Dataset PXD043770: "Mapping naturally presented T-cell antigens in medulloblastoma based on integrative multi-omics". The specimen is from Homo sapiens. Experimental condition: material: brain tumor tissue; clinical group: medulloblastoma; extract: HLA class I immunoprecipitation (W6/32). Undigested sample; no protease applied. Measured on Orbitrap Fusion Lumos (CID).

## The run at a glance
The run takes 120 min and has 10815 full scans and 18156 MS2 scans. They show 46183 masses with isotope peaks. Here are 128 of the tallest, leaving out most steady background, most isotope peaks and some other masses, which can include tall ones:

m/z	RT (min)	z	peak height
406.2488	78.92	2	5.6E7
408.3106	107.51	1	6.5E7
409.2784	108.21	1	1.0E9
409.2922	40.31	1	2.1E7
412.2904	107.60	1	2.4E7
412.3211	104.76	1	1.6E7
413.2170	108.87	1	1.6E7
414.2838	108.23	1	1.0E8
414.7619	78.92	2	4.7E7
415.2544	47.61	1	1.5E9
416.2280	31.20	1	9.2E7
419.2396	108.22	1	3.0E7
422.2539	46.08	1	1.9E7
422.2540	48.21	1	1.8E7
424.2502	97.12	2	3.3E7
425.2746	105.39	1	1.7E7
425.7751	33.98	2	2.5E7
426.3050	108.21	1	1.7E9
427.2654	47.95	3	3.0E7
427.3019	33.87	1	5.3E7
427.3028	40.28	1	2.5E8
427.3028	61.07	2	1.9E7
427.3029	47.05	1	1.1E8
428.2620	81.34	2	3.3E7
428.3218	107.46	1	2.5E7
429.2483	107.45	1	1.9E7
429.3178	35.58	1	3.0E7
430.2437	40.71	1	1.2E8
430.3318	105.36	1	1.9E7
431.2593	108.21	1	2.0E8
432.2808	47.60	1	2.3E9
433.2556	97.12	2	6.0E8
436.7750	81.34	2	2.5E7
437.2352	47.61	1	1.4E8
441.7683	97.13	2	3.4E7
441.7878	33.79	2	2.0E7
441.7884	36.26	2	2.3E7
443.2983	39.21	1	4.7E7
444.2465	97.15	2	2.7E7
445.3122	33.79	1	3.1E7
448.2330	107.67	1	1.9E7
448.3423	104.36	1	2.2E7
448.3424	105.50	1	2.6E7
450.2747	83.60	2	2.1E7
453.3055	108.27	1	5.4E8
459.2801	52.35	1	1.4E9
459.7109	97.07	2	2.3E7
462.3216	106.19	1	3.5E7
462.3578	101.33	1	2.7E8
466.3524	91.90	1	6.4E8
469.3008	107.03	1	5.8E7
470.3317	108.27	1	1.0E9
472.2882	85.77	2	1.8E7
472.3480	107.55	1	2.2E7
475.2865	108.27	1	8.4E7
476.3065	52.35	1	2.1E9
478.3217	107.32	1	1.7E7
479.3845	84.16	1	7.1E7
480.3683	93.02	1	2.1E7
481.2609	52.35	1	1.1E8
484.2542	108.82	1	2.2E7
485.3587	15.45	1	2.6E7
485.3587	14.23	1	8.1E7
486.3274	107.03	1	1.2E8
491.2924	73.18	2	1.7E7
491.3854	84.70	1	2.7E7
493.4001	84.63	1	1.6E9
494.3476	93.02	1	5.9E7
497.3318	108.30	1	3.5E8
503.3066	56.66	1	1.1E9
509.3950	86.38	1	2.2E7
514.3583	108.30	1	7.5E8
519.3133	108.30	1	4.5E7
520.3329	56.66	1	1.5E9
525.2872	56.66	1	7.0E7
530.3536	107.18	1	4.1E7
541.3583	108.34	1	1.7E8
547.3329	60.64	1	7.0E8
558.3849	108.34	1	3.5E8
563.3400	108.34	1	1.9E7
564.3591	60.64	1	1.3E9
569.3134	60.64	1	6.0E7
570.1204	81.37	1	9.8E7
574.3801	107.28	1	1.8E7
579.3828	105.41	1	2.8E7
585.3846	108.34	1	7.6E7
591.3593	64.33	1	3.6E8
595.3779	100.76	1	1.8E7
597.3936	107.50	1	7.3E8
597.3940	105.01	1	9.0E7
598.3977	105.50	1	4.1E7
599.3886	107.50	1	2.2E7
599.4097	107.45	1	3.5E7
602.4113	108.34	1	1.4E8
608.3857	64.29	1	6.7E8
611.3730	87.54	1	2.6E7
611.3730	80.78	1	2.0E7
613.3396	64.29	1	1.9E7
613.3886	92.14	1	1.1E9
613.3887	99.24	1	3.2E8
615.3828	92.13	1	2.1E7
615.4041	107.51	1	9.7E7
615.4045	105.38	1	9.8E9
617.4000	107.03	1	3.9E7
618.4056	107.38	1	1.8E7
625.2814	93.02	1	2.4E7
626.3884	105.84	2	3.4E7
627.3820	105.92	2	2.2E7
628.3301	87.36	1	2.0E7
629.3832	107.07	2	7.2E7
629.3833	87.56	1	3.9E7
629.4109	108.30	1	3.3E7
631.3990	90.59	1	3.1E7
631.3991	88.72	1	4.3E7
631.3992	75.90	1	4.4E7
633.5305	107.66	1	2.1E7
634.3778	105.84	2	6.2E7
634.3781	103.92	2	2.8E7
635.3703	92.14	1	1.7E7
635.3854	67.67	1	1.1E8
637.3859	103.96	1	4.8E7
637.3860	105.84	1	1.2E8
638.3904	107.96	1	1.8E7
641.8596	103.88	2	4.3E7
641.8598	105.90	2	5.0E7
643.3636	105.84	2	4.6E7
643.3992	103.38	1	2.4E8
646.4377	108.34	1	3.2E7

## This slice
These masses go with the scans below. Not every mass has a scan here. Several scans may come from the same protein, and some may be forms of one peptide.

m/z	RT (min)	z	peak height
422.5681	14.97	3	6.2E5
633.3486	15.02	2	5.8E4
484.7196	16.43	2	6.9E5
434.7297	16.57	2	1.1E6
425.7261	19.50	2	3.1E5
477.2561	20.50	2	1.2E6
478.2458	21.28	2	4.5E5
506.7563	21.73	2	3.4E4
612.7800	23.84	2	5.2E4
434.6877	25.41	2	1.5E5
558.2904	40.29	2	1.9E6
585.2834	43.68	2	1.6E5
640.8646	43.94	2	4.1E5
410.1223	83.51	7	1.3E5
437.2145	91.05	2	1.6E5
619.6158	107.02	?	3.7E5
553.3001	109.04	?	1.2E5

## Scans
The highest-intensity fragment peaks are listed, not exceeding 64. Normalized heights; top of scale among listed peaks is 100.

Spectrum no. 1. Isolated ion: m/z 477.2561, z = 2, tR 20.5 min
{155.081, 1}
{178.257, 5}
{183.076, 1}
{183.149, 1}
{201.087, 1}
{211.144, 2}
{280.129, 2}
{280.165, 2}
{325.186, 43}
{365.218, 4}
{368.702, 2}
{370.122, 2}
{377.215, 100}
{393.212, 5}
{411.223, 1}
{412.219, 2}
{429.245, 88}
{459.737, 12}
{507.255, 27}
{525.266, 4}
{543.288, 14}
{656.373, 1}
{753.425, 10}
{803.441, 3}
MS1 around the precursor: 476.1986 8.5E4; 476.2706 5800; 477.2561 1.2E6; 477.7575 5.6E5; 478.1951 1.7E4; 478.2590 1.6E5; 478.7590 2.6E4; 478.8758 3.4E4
Potential peptides:
#1 EAPLNPKAN, probability 99%
From: Actin, cytoplasmic 1 (ACTB, P60709) (or a close relative)
Peak assignments:
429.245  y4
543.288  y5
656.373  y6
753.425  y7
377.215  y7²⁺
201.087  b2
411.223  b4
525.266  b5
412.219  y4-NH3
368.702  y7-NH3²⁺
183.076  b2-H2O
280.129  b3-H2O
393.212  b4-H2O
507.255  b5-H2O
803.441  b8-H2O
183.149  internal PL-CO
211.144  internal PL
325.186  internal PLN

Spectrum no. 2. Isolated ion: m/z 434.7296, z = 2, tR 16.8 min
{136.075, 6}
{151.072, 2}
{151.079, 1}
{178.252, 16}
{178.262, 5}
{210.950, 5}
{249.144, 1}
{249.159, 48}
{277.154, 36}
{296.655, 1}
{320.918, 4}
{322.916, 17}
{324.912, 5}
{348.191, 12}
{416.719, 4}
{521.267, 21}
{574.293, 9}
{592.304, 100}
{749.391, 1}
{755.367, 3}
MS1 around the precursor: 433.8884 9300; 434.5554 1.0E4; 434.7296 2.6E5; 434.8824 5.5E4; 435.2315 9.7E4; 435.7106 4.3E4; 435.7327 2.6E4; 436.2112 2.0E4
Potential peptides:
#1 LYASGRTT, probability 98%
From: Actin, cytoplasmic 1 (ACTB, P60709) (or a close relative)
Peak assignments:
521.267  y5
592.304  y6
296.655  y6²⁺
755.367  y7
277.154  b2
348.191  b3
749.391  b7
574.293  y6-H2O
249.159  a2
136.075  imm(Y)

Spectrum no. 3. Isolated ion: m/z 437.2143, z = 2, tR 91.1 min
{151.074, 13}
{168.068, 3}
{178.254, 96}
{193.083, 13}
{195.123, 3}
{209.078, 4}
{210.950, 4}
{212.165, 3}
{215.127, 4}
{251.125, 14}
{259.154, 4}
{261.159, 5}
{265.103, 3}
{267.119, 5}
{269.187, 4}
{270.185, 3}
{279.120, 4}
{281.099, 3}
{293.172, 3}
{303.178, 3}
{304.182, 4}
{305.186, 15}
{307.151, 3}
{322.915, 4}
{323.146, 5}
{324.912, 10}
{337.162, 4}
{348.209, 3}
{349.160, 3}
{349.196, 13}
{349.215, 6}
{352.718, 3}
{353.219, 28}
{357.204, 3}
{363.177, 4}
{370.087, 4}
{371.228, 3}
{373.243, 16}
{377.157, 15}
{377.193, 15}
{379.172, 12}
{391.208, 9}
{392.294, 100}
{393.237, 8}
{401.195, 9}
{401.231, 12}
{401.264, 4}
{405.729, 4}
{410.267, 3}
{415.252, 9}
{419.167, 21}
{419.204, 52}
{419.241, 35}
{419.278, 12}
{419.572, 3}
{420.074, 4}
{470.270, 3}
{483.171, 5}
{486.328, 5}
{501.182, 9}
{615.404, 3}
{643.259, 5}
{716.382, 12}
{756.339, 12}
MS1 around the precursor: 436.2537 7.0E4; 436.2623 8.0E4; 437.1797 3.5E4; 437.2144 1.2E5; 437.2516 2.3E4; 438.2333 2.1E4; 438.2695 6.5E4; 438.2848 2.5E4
Potential peptides:
#1 (ac)-DDDIAALV, probability 90%
From: Actin, cytoplasmic 1 (ACTB, P60709)
Peak assignments:
373.243  y4
486.328  y5
716.382  y7
501.182  b4
643.259  b6
756.339  b7
370.087  b3-H2O
483.171  b4-H2O

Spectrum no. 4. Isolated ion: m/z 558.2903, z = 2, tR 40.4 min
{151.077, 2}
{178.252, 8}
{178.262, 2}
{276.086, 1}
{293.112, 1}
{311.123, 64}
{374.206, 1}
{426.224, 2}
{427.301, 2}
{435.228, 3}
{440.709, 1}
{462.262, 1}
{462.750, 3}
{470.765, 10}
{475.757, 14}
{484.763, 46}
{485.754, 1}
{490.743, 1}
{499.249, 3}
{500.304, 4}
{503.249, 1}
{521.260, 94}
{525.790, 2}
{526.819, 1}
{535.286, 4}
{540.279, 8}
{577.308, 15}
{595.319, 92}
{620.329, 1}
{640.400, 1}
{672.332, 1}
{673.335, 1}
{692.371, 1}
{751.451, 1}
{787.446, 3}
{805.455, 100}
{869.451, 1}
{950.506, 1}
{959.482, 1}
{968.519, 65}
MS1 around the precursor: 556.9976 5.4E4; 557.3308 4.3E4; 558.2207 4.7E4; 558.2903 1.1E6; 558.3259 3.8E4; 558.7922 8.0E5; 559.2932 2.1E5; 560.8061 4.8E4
Potential peptides:
#1 GVTHTVPIYE, probability 99%
From: Actin, cytoplasmic 1 (ACTB, P60709) (or a close relative)
Peak assignments:
311.123  y2
521.260  y4
620.329  y5
959.482  y8
595.319  b6
692.371  b7
805.455  b8
968.519  b9
484.763  b9²⁺
293.112  y2-H2O
503.249  y4-H2O
577.308  b6-H2O
787.446  b8-H2O
950.506  b9-H2O
475.757  b9-H2O²⁺
374.206  internal PIY

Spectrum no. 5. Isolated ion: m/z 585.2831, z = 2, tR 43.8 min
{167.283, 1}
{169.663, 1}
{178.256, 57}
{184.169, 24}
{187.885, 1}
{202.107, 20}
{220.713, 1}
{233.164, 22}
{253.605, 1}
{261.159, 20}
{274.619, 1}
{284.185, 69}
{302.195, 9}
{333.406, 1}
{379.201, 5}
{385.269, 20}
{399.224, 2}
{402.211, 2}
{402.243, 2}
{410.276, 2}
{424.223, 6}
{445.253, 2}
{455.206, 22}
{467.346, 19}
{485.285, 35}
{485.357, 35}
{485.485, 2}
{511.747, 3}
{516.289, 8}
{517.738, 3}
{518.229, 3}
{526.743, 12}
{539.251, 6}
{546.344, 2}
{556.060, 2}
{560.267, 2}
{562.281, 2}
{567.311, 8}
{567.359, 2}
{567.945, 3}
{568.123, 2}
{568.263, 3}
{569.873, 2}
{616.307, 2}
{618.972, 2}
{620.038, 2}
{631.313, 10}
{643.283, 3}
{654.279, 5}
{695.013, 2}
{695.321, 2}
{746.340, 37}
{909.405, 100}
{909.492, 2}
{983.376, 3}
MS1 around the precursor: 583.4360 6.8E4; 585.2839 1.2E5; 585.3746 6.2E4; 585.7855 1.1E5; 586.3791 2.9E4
Potential peptides:
#1 FLYDDNQRV, probability 99%
From: DNA topoisomerase 2-alpha (TOP2A, P11388) (or a close relative)
Peak assignments:
402.243  y3
516.289  y4
631.313  y5
746.340  y6
909.405  y7
455.206  y7²⁺
511.747  y8²⁺
261.159  b2
424.223  b3
539.251  b4
654.279  b5
526.743  b8²⁺
517.738  b8-H2O²⁺
518.229  b8-NH3²⁺
233.164  a2

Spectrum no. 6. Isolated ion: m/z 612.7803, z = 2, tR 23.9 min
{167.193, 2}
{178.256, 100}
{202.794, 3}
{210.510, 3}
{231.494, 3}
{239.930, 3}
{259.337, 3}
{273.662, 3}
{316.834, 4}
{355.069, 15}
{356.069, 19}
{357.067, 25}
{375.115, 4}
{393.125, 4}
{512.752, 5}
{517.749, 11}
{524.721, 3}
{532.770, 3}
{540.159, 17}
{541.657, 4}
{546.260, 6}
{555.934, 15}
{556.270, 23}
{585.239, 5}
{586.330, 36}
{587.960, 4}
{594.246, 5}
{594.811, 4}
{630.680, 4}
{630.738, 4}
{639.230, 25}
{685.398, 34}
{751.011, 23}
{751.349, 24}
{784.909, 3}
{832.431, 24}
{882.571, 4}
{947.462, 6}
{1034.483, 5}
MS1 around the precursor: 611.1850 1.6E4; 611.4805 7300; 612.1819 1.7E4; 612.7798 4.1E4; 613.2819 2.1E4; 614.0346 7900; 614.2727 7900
Potential peptides:
#1 GRTTGIVM(ox)DSGD, probability 99%
From: Actin, cytoplasmic 1 (ACTB, P60709) (or a close relative)
Peak assignments:
393.125  y4
540.159  y5
639.230  y6
586.330  b6
685.398  b7
832.431  b8
947.462  b9
1034.483  b10
517.749  b10²⁺
546.260  b11²⁺
375.115  y4-H2O

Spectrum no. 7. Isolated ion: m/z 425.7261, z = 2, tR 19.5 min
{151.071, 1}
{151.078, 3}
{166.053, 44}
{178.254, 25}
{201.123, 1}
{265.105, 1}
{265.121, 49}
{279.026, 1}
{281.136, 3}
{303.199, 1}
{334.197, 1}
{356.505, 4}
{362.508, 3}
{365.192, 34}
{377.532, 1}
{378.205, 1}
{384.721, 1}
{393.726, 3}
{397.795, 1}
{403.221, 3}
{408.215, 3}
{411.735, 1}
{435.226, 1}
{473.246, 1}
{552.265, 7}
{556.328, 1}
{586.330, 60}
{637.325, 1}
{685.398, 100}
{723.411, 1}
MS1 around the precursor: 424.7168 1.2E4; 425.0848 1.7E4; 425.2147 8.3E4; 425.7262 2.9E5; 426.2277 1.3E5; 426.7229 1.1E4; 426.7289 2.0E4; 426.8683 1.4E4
Against scan 6, the neutral mass is about 374.11 Da lighter. Recurring here: that scan's b6 and b7. Moved by the same mass: scan 6's y5 to 166.053 (y1 here), y6 to 265.121 (y2 here).
Potential peptides:
#1 GRTTGIVM(ox), probability 99%
From: Actin, cytoplasmic 1 (ACTB, P60709) (or a close relative)
Peak assignments:
166.053  y1
265.121  y2
378.205  y3
435.226  y4
637.325  y6
473.246  b5
586.330  b6
685.398  b7
201.123  y2-CH4SO
334.197  b7-H2O²⁺
393.726  precursor-CH4SO²⁺

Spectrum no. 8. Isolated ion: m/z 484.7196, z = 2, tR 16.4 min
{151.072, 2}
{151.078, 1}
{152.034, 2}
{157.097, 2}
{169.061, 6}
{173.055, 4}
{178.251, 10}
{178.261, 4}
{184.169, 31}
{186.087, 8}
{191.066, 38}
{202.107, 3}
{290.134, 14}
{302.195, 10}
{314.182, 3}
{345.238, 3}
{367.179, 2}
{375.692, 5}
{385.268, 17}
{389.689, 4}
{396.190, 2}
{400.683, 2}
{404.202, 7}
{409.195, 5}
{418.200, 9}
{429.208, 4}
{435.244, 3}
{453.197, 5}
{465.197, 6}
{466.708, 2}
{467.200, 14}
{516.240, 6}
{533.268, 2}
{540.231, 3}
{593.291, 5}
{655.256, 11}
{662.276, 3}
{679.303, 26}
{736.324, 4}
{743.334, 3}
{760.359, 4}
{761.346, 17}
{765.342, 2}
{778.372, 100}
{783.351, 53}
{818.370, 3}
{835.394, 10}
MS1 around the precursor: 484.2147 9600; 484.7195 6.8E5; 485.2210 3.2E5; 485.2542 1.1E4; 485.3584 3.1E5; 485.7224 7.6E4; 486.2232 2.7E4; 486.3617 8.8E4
Potential peptides:
#1 GQKDSYVGD, probability 99%
From: Actin, cytoplasmic 1 (ACTB, P60709) (or a close relative)
Peak assignments:
191.066  y2
290.134  y3
453.197  y4
540.231  y5
655.256  y6
783.351  y7
186.087  b2
314.182  b3
429.208  b4
516.240  b5
679.303  b6
778.372  b7
389.689  b7²⁺
835.394  b8
418.200  b8²⁺
173.055  y2-H2O
765.342  y7-H2O
169.061  b2-NH3
662.276  b6-NH3
760.359  b7-H2O
761.346  b7-NH3
818.370  b8-NH3
409.195  b8-H2O²⁺
157.097  internal VG
465.197  internal DSYV

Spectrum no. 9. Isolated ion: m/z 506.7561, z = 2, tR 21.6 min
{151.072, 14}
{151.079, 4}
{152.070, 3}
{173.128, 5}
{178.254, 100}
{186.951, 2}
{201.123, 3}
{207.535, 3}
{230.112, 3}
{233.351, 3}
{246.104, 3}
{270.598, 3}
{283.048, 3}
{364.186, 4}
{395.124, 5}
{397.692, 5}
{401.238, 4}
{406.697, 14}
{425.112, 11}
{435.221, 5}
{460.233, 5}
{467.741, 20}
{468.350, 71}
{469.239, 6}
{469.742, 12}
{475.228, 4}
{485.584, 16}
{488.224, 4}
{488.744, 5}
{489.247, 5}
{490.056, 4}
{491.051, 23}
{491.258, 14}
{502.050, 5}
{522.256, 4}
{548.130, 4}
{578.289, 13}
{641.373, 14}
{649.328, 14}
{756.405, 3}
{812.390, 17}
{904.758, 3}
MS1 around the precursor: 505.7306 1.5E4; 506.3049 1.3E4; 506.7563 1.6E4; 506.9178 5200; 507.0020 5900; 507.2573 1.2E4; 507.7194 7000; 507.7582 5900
Potential peptides:
#1 SLYASGRTTG, probability 99%
From: Actin, cytoplasmic 1 (ACTB, P60709) (or a close relative)
Peak assignments:
491.258  y5
578.289  y6
649.328  y7
812.390  y8
406.697  y8²⁺
201.123  b2
364.186  b3
435.221  b4
522.256  b5
469.239  b9²⁺
397.692  y8-H2O²⁺
460.233  b9-H2O²⁺
173.128  a2

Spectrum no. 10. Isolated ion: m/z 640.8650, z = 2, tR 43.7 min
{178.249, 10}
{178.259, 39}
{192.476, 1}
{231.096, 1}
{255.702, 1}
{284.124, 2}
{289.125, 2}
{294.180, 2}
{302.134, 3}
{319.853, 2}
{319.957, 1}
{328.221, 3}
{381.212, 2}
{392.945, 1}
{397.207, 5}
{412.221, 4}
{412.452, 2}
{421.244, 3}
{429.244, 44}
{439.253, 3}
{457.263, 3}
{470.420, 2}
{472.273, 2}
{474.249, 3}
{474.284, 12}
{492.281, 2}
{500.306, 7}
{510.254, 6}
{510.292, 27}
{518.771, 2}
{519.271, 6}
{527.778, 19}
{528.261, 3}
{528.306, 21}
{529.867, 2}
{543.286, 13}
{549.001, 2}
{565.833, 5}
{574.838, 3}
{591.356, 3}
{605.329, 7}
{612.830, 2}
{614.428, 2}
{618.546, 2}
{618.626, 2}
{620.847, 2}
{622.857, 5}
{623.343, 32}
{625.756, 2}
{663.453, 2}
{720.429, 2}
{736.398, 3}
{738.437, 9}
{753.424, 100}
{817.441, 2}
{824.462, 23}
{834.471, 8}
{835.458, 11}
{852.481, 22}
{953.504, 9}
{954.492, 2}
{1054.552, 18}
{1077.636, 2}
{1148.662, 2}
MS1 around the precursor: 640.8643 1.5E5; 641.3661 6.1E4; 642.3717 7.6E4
Compared with scan 1, this peptide measures about 327.22 Da heavier. Recurring here: scan 1's y4, y5 and y7. Shifted by that mass: scan 1's b2 to 528.306 (b5 here), b4 to 738.437 (b7 here), b5 to 852.481 (b8 here).
Potential peptides:
#1 LLTEAPLNPKAN, probability 99%
From: Actin, cytoplasmic 1 (ACTB, P60709) (or a close relative)
Peak assignments:
429.244  y4
543.286  y5
753.424  y7
824.462  y8
953.504  y9
1054.552  y10
527.778  y10²⁺
328.221  b3
457.263  b4
528.306  b5
738.437  b7
852.481  b8
1077.636  b10
1148.662  b11
574.838  b11²⁺
412.221  y4-NH3
736.398  y7-NH3
518.771  y10-H2O²⁺
519.271  y10-NH3²⁺
439.253  b4-H2O
510.292  b5-H2O
720.429  b7-H2O
834.471  b8-H2O
835.458  b8-NH3
565.833  b11-H2O²⁺
500.306  a5
231.096  internal TE
284.124  internal TEA-H2O
302.134  internal TEA

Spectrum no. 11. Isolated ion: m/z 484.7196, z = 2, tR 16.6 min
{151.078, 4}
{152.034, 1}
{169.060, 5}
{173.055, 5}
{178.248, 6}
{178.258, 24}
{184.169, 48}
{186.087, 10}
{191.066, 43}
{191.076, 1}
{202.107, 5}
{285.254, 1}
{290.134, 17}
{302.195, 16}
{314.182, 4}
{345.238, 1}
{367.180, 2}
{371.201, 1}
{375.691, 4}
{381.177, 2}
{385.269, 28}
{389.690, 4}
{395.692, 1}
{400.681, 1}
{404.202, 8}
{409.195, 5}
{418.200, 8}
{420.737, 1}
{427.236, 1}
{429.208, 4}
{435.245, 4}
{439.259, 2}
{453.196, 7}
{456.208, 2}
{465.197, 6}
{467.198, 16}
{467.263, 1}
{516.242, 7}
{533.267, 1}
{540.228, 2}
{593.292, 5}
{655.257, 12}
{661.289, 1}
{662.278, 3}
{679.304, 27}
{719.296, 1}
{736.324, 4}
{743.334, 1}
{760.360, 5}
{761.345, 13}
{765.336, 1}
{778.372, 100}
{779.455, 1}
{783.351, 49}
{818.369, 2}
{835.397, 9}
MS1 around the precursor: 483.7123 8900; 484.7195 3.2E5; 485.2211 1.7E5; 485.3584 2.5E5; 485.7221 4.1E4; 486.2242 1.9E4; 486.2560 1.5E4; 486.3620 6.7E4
The same precursor as scan 8 and at about the same time. The peaks in common include scan 8's b8, b8²⁺, y2, y3, y4, y5, y6 and y7.
Potential peptides:
#1 GQKDSYVGD, probability 99%
From: Actin, cytoplasmic 1 (ACTB, P60709) (or a close relative)
Peak assignments:
191.066  y2
290.134  y3
453.196  y4
540.228  y5
655.257  y6
783.351  y7
456.208  y8²⁺
186.087  b2
314.182  b3
429.208  b4
516.242  b5
679.304  b6
778.372  b7
389.690  b7²⁺
835.397  b8
418.200  b8²⁺
173.055  y2-H2O
765.336  y7-H2O
169.060  b2-NH3
661.289  b6-H2O
662.278  b6-NH3
760.360  b7-H2O
761.345  b7-NH3
381.177  b7-NH3²⁺
818.369  b8-NH3
409.195  b8-H2O²⁺
465.197  internal DSYV

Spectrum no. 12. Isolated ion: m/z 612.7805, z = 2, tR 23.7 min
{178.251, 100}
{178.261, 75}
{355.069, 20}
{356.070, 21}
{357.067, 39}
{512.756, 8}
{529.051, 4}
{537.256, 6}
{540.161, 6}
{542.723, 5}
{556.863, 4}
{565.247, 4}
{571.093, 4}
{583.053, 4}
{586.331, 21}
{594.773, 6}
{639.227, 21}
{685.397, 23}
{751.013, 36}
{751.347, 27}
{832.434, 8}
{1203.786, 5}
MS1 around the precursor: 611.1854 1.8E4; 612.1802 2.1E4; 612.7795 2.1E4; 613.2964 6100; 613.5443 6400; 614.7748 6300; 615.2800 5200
The same precursor as scan 6 and at about the same time. The peaks in common include scan 6's b6, b7, b8, y5 and y6.
Potential peptides:
#1 GRTTGIVM(ox)DSGD, probability 90%
From: Actin, cytoplasmic 1 (ACTB, P60709) (or a close relative)
Peak assignments:
540.161  y5
639.227  y6
586.331  b6
685.397  b7
832.434  b8
537.256  b11-H2O²⁺

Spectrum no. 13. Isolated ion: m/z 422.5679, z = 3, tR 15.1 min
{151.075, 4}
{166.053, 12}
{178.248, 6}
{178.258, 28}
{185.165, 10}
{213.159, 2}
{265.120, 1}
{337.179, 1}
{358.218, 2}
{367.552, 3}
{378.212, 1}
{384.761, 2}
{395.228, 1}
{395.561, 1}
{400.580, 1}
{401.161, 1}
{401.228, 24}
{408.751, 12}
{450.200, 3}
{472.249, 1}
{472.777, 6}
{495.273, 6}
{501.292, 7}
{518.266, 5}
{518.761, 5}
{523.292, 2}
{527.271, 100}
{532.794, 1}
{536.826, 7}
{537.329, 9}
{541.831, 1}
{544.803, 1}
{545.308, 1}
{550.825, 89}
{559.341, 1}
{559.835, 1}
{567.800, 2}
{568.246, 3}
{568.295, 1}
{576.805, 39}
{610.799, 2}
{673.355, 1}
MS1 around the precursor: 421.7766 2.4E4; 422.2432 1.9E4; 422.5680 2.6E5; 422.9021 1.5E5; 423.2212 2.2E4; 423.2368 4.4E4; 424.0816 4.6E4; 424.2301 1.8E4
Potential peptides:
#1 IVGRPRHQGVM(ox), probability 99%
From: Actin, cytoplasmic 1 (ACTB, P60709) (or a close relative)
Peak assignments:
166.053  y1
265.120  y2
450.200  y4
527.271  y9²⁺
576.805  y10²⁺
213.159  b2
408.751  b7²⁺
472.777  b8²⁺
501.292  b9²⁺
550.825  b10²⁺
495.273  y9-CH4SO²⁺
518.761  y9-NH3²⁺
544.803  y10-CH4SO²⁺
568.295  y10-NH3²⁺
185.165  a2
545.308  y10-CH4SO²⁺ iso1

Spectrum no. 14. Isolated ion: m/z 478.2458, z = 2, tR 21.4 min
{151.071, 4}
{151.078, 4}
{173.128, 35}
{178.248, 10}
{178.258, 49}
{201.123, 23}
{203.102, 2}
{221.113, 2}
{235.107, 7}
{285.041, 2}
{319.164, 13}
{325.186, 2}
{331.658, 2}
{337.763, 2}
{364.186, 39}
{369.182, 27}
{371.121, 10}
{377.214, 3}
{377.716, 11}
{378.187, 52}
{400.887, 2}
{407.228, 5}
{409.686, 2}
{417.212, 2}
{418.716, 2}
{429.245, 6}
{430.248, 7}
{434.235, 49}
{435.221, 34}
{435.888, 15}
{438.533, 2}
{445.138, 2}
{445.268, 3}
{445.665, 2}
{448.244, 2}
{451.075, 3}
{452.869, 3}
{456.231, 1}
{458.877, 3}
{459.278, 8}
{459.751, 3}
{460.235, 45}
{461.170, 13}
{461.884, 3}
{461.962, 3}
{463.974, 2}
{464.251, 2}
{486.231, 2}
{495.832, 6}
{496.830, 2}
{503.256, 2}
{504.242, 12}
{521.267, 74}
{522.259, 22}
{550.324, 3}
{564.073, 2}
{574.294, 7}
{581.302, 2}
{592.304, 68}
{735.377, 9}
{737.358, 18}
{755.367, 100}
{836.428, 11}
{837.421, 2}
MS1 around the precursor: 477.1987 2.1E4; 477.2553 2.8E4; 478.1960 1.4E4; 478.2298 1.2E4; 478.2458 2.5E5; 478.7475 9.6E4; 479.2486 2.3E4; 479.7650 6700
Compared with scan 9, this peptide measures about 57.02 Da lighter. Recurring here: scan 9's b2, b3, b4 and b5. Shifted by that mass, divided by the ion's charge: scan 9's y5 to 434.235 (y4 here), y6 to 521.267 (y5 here), y7 to 592.304 (y6 here), y8 to 755.367 (y7 here), y8²⁺ to 378.187 (y7²⁺ here).
Potential peptides:
#1 SLYASGRTT, probability 99%
From: Actin, cytoplasmic 1 (ACTB, P60709) (or a close relative)
Peak assignments:
221.113  y2
377.214  y3
434.235  y4
521.267  y5
592.304  y6
755.367  y7
378.187  y7²⁺
201.123  b2
364.186  b3
435.221  b4
522.259  b5
735.377  b7
836.428  b8
418.716  b8²⁺
203.102  y2-H2O
503.256  y5-H2O
574.294  y6-H2O
737.358  y7-H2O
369.182  y7-H2O²⁺
417.212  b4-H2O
504.242  b5-H2O
173.128  a2
407.228  a4
235.107  internal YA

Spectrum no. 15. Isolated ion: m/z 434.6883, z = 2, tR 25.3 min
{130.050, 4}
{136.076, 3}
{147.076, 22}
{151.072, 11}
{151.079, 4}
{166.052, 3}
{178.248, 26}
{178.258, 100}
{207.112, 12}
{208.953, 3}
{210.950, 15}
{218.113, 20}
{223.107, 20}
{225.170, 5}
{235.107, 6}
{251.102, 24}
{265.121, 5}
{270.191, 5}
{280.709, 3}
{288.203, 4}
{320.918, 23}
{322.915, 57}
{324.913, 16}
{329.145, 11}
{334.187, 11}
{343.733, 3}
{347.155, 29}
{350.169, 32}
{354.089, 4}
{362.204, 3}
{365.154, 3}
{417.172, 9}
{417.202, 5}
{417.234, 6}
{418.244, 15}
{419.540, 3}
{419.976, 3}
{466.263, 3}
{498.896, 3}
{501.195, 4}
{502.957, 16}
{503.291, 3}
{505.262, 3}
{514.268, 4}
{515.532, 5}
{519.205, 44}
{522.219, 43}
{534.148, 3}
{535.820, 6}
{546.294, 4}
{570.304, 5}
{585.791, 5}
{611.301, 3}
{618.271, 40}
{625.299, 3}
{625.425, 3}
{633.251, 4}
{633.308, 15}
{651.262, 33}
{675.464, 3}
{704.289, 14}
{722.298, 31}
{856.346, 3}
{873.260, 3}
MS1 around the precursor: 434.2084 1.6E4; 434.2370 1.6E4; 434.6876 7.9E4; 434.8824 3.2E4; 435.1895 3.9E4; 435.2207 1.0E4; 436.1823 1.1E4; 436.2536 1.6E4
Potential peptides:
#1 SYVGDEAQ, probability 95%
From: Actin, cytoplasmic 1 (ACTB, P60709) (or a close relative)
Peak assignments:
147.076  y1
218.113  y2
347.155  y3
519.205  y5
618.271  y6
251.102  b2
350.169  b3
522.219  b5
651.262  b6
722.298  b7
130.050  y1-NH3
329.145  y3-H2O
501.195  y5-H2O
633.251  b6-H2O
704.289  b7-H2O
223.107  a2
136.076  imm(Y)

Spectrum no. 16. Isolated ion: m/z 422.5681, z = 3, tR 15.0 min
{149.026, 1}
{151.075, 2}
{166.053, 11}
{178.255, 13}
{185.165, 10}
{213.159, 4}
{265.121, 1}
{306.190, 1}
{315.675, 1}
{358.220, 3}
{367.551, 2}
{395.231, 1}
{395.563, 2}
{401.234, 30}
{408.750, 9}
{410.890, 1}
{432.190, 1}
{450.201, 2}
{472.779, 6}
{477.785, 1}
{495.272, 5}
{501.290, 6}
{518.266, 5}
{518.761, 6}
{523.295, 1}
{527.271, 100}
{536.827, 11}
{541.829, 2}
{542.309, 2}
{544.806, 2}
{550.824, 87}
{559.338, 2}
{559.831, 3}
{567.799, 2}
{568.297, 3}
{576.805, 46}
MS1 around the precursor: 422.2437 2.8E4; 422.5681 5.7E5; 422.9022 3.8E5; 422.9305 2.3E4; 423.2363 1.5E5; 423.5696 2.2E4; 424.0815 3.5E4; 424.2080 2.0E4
The same precursor as scan 13 and at about the same time. Shared peaks include scan 13's b8²⁺, b9²⁺, b10²⁺, y1, y2, y4, y9²⁺ and y10²⁺.
Potential peptides:
#1 IVGRPRHQGVM(ox), probability 99%
From: Actin, cytoplasmic 1 (ACTB, P60709) (or a close relative)
Peak assignments:
166.053  y1
265.121  y2
450.201  y4
527.271  y9²⁺
576.805  y10²⁺
213.159  b2
408.750  b7²⁺
472.779  b8²⁺
501.290  b9²⁺
550.824  b10²⁺
432.190  y4-H2O
495.272  y9-CH4SO²⁺
518.761  y9-NH3²⁺
544.806  y10-CH4SO²⁺
568.297  y10-NH3²⁺
542.309  b10-NH3²⁺
185.165  a2
401.234  precursor-CH4SO³⁺

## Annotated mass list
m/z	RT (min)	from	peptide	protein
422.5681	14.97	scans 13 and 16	IVGRPRHQGVM(ox)	ACTB (or a close relative)
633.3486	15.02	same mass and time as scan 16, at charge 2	IVGRPRHQGVM(ox)	ACTB (or a close relative)
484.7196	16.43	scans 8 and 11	GQKDSYVGD	ACTB (or a close relative)
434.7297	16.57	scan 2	LYASGRTT	ACTB (or a close relative)
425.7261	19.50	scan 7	GRTTGIVM(ox)	ACTB (or a close relative)
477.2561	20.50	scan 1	EAPLNPKAN	ACTB (or a close relative)
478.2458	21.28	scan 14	SLYASGRTT	ACTB (or a close relative)
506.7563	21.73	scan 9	SLYASGRTTG	ACTB (or a close relative)
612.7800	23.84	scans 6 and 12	GRTTGIVM(ox)DSGD	ACTB (or a close relative)
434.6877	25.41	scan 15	SYVGDEAQ	ACTB (or a close relative)
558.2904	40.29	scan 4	GVTHTVPIYE	ACTB (or a close relative)
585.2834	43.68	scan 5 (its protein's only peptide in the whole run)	FLYDDNQRV	TOP2A (or a close relative) (rests on one peptide)
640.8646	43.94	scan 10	LLTEAPLNPKAN	ACTB (or a close relative)
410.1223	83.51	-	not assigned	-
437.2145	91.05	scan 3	(ac)-DDDIAALV	ACTB
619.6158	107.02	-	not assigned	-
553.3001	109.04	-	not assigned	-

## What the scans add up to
- Scans 1, 2, 3, 4, 6, 7, 8, 9, 10, 11, 12, 13, 14, 15 and 16: 12 peptides of Actin, cytoplasmic 1 (ACTB, P60709). These scans cover residues 2-9, 34-44, 48-59, 104-115 and 141-167 of its 375 residues. 11 of the peptides could also come from a close relative.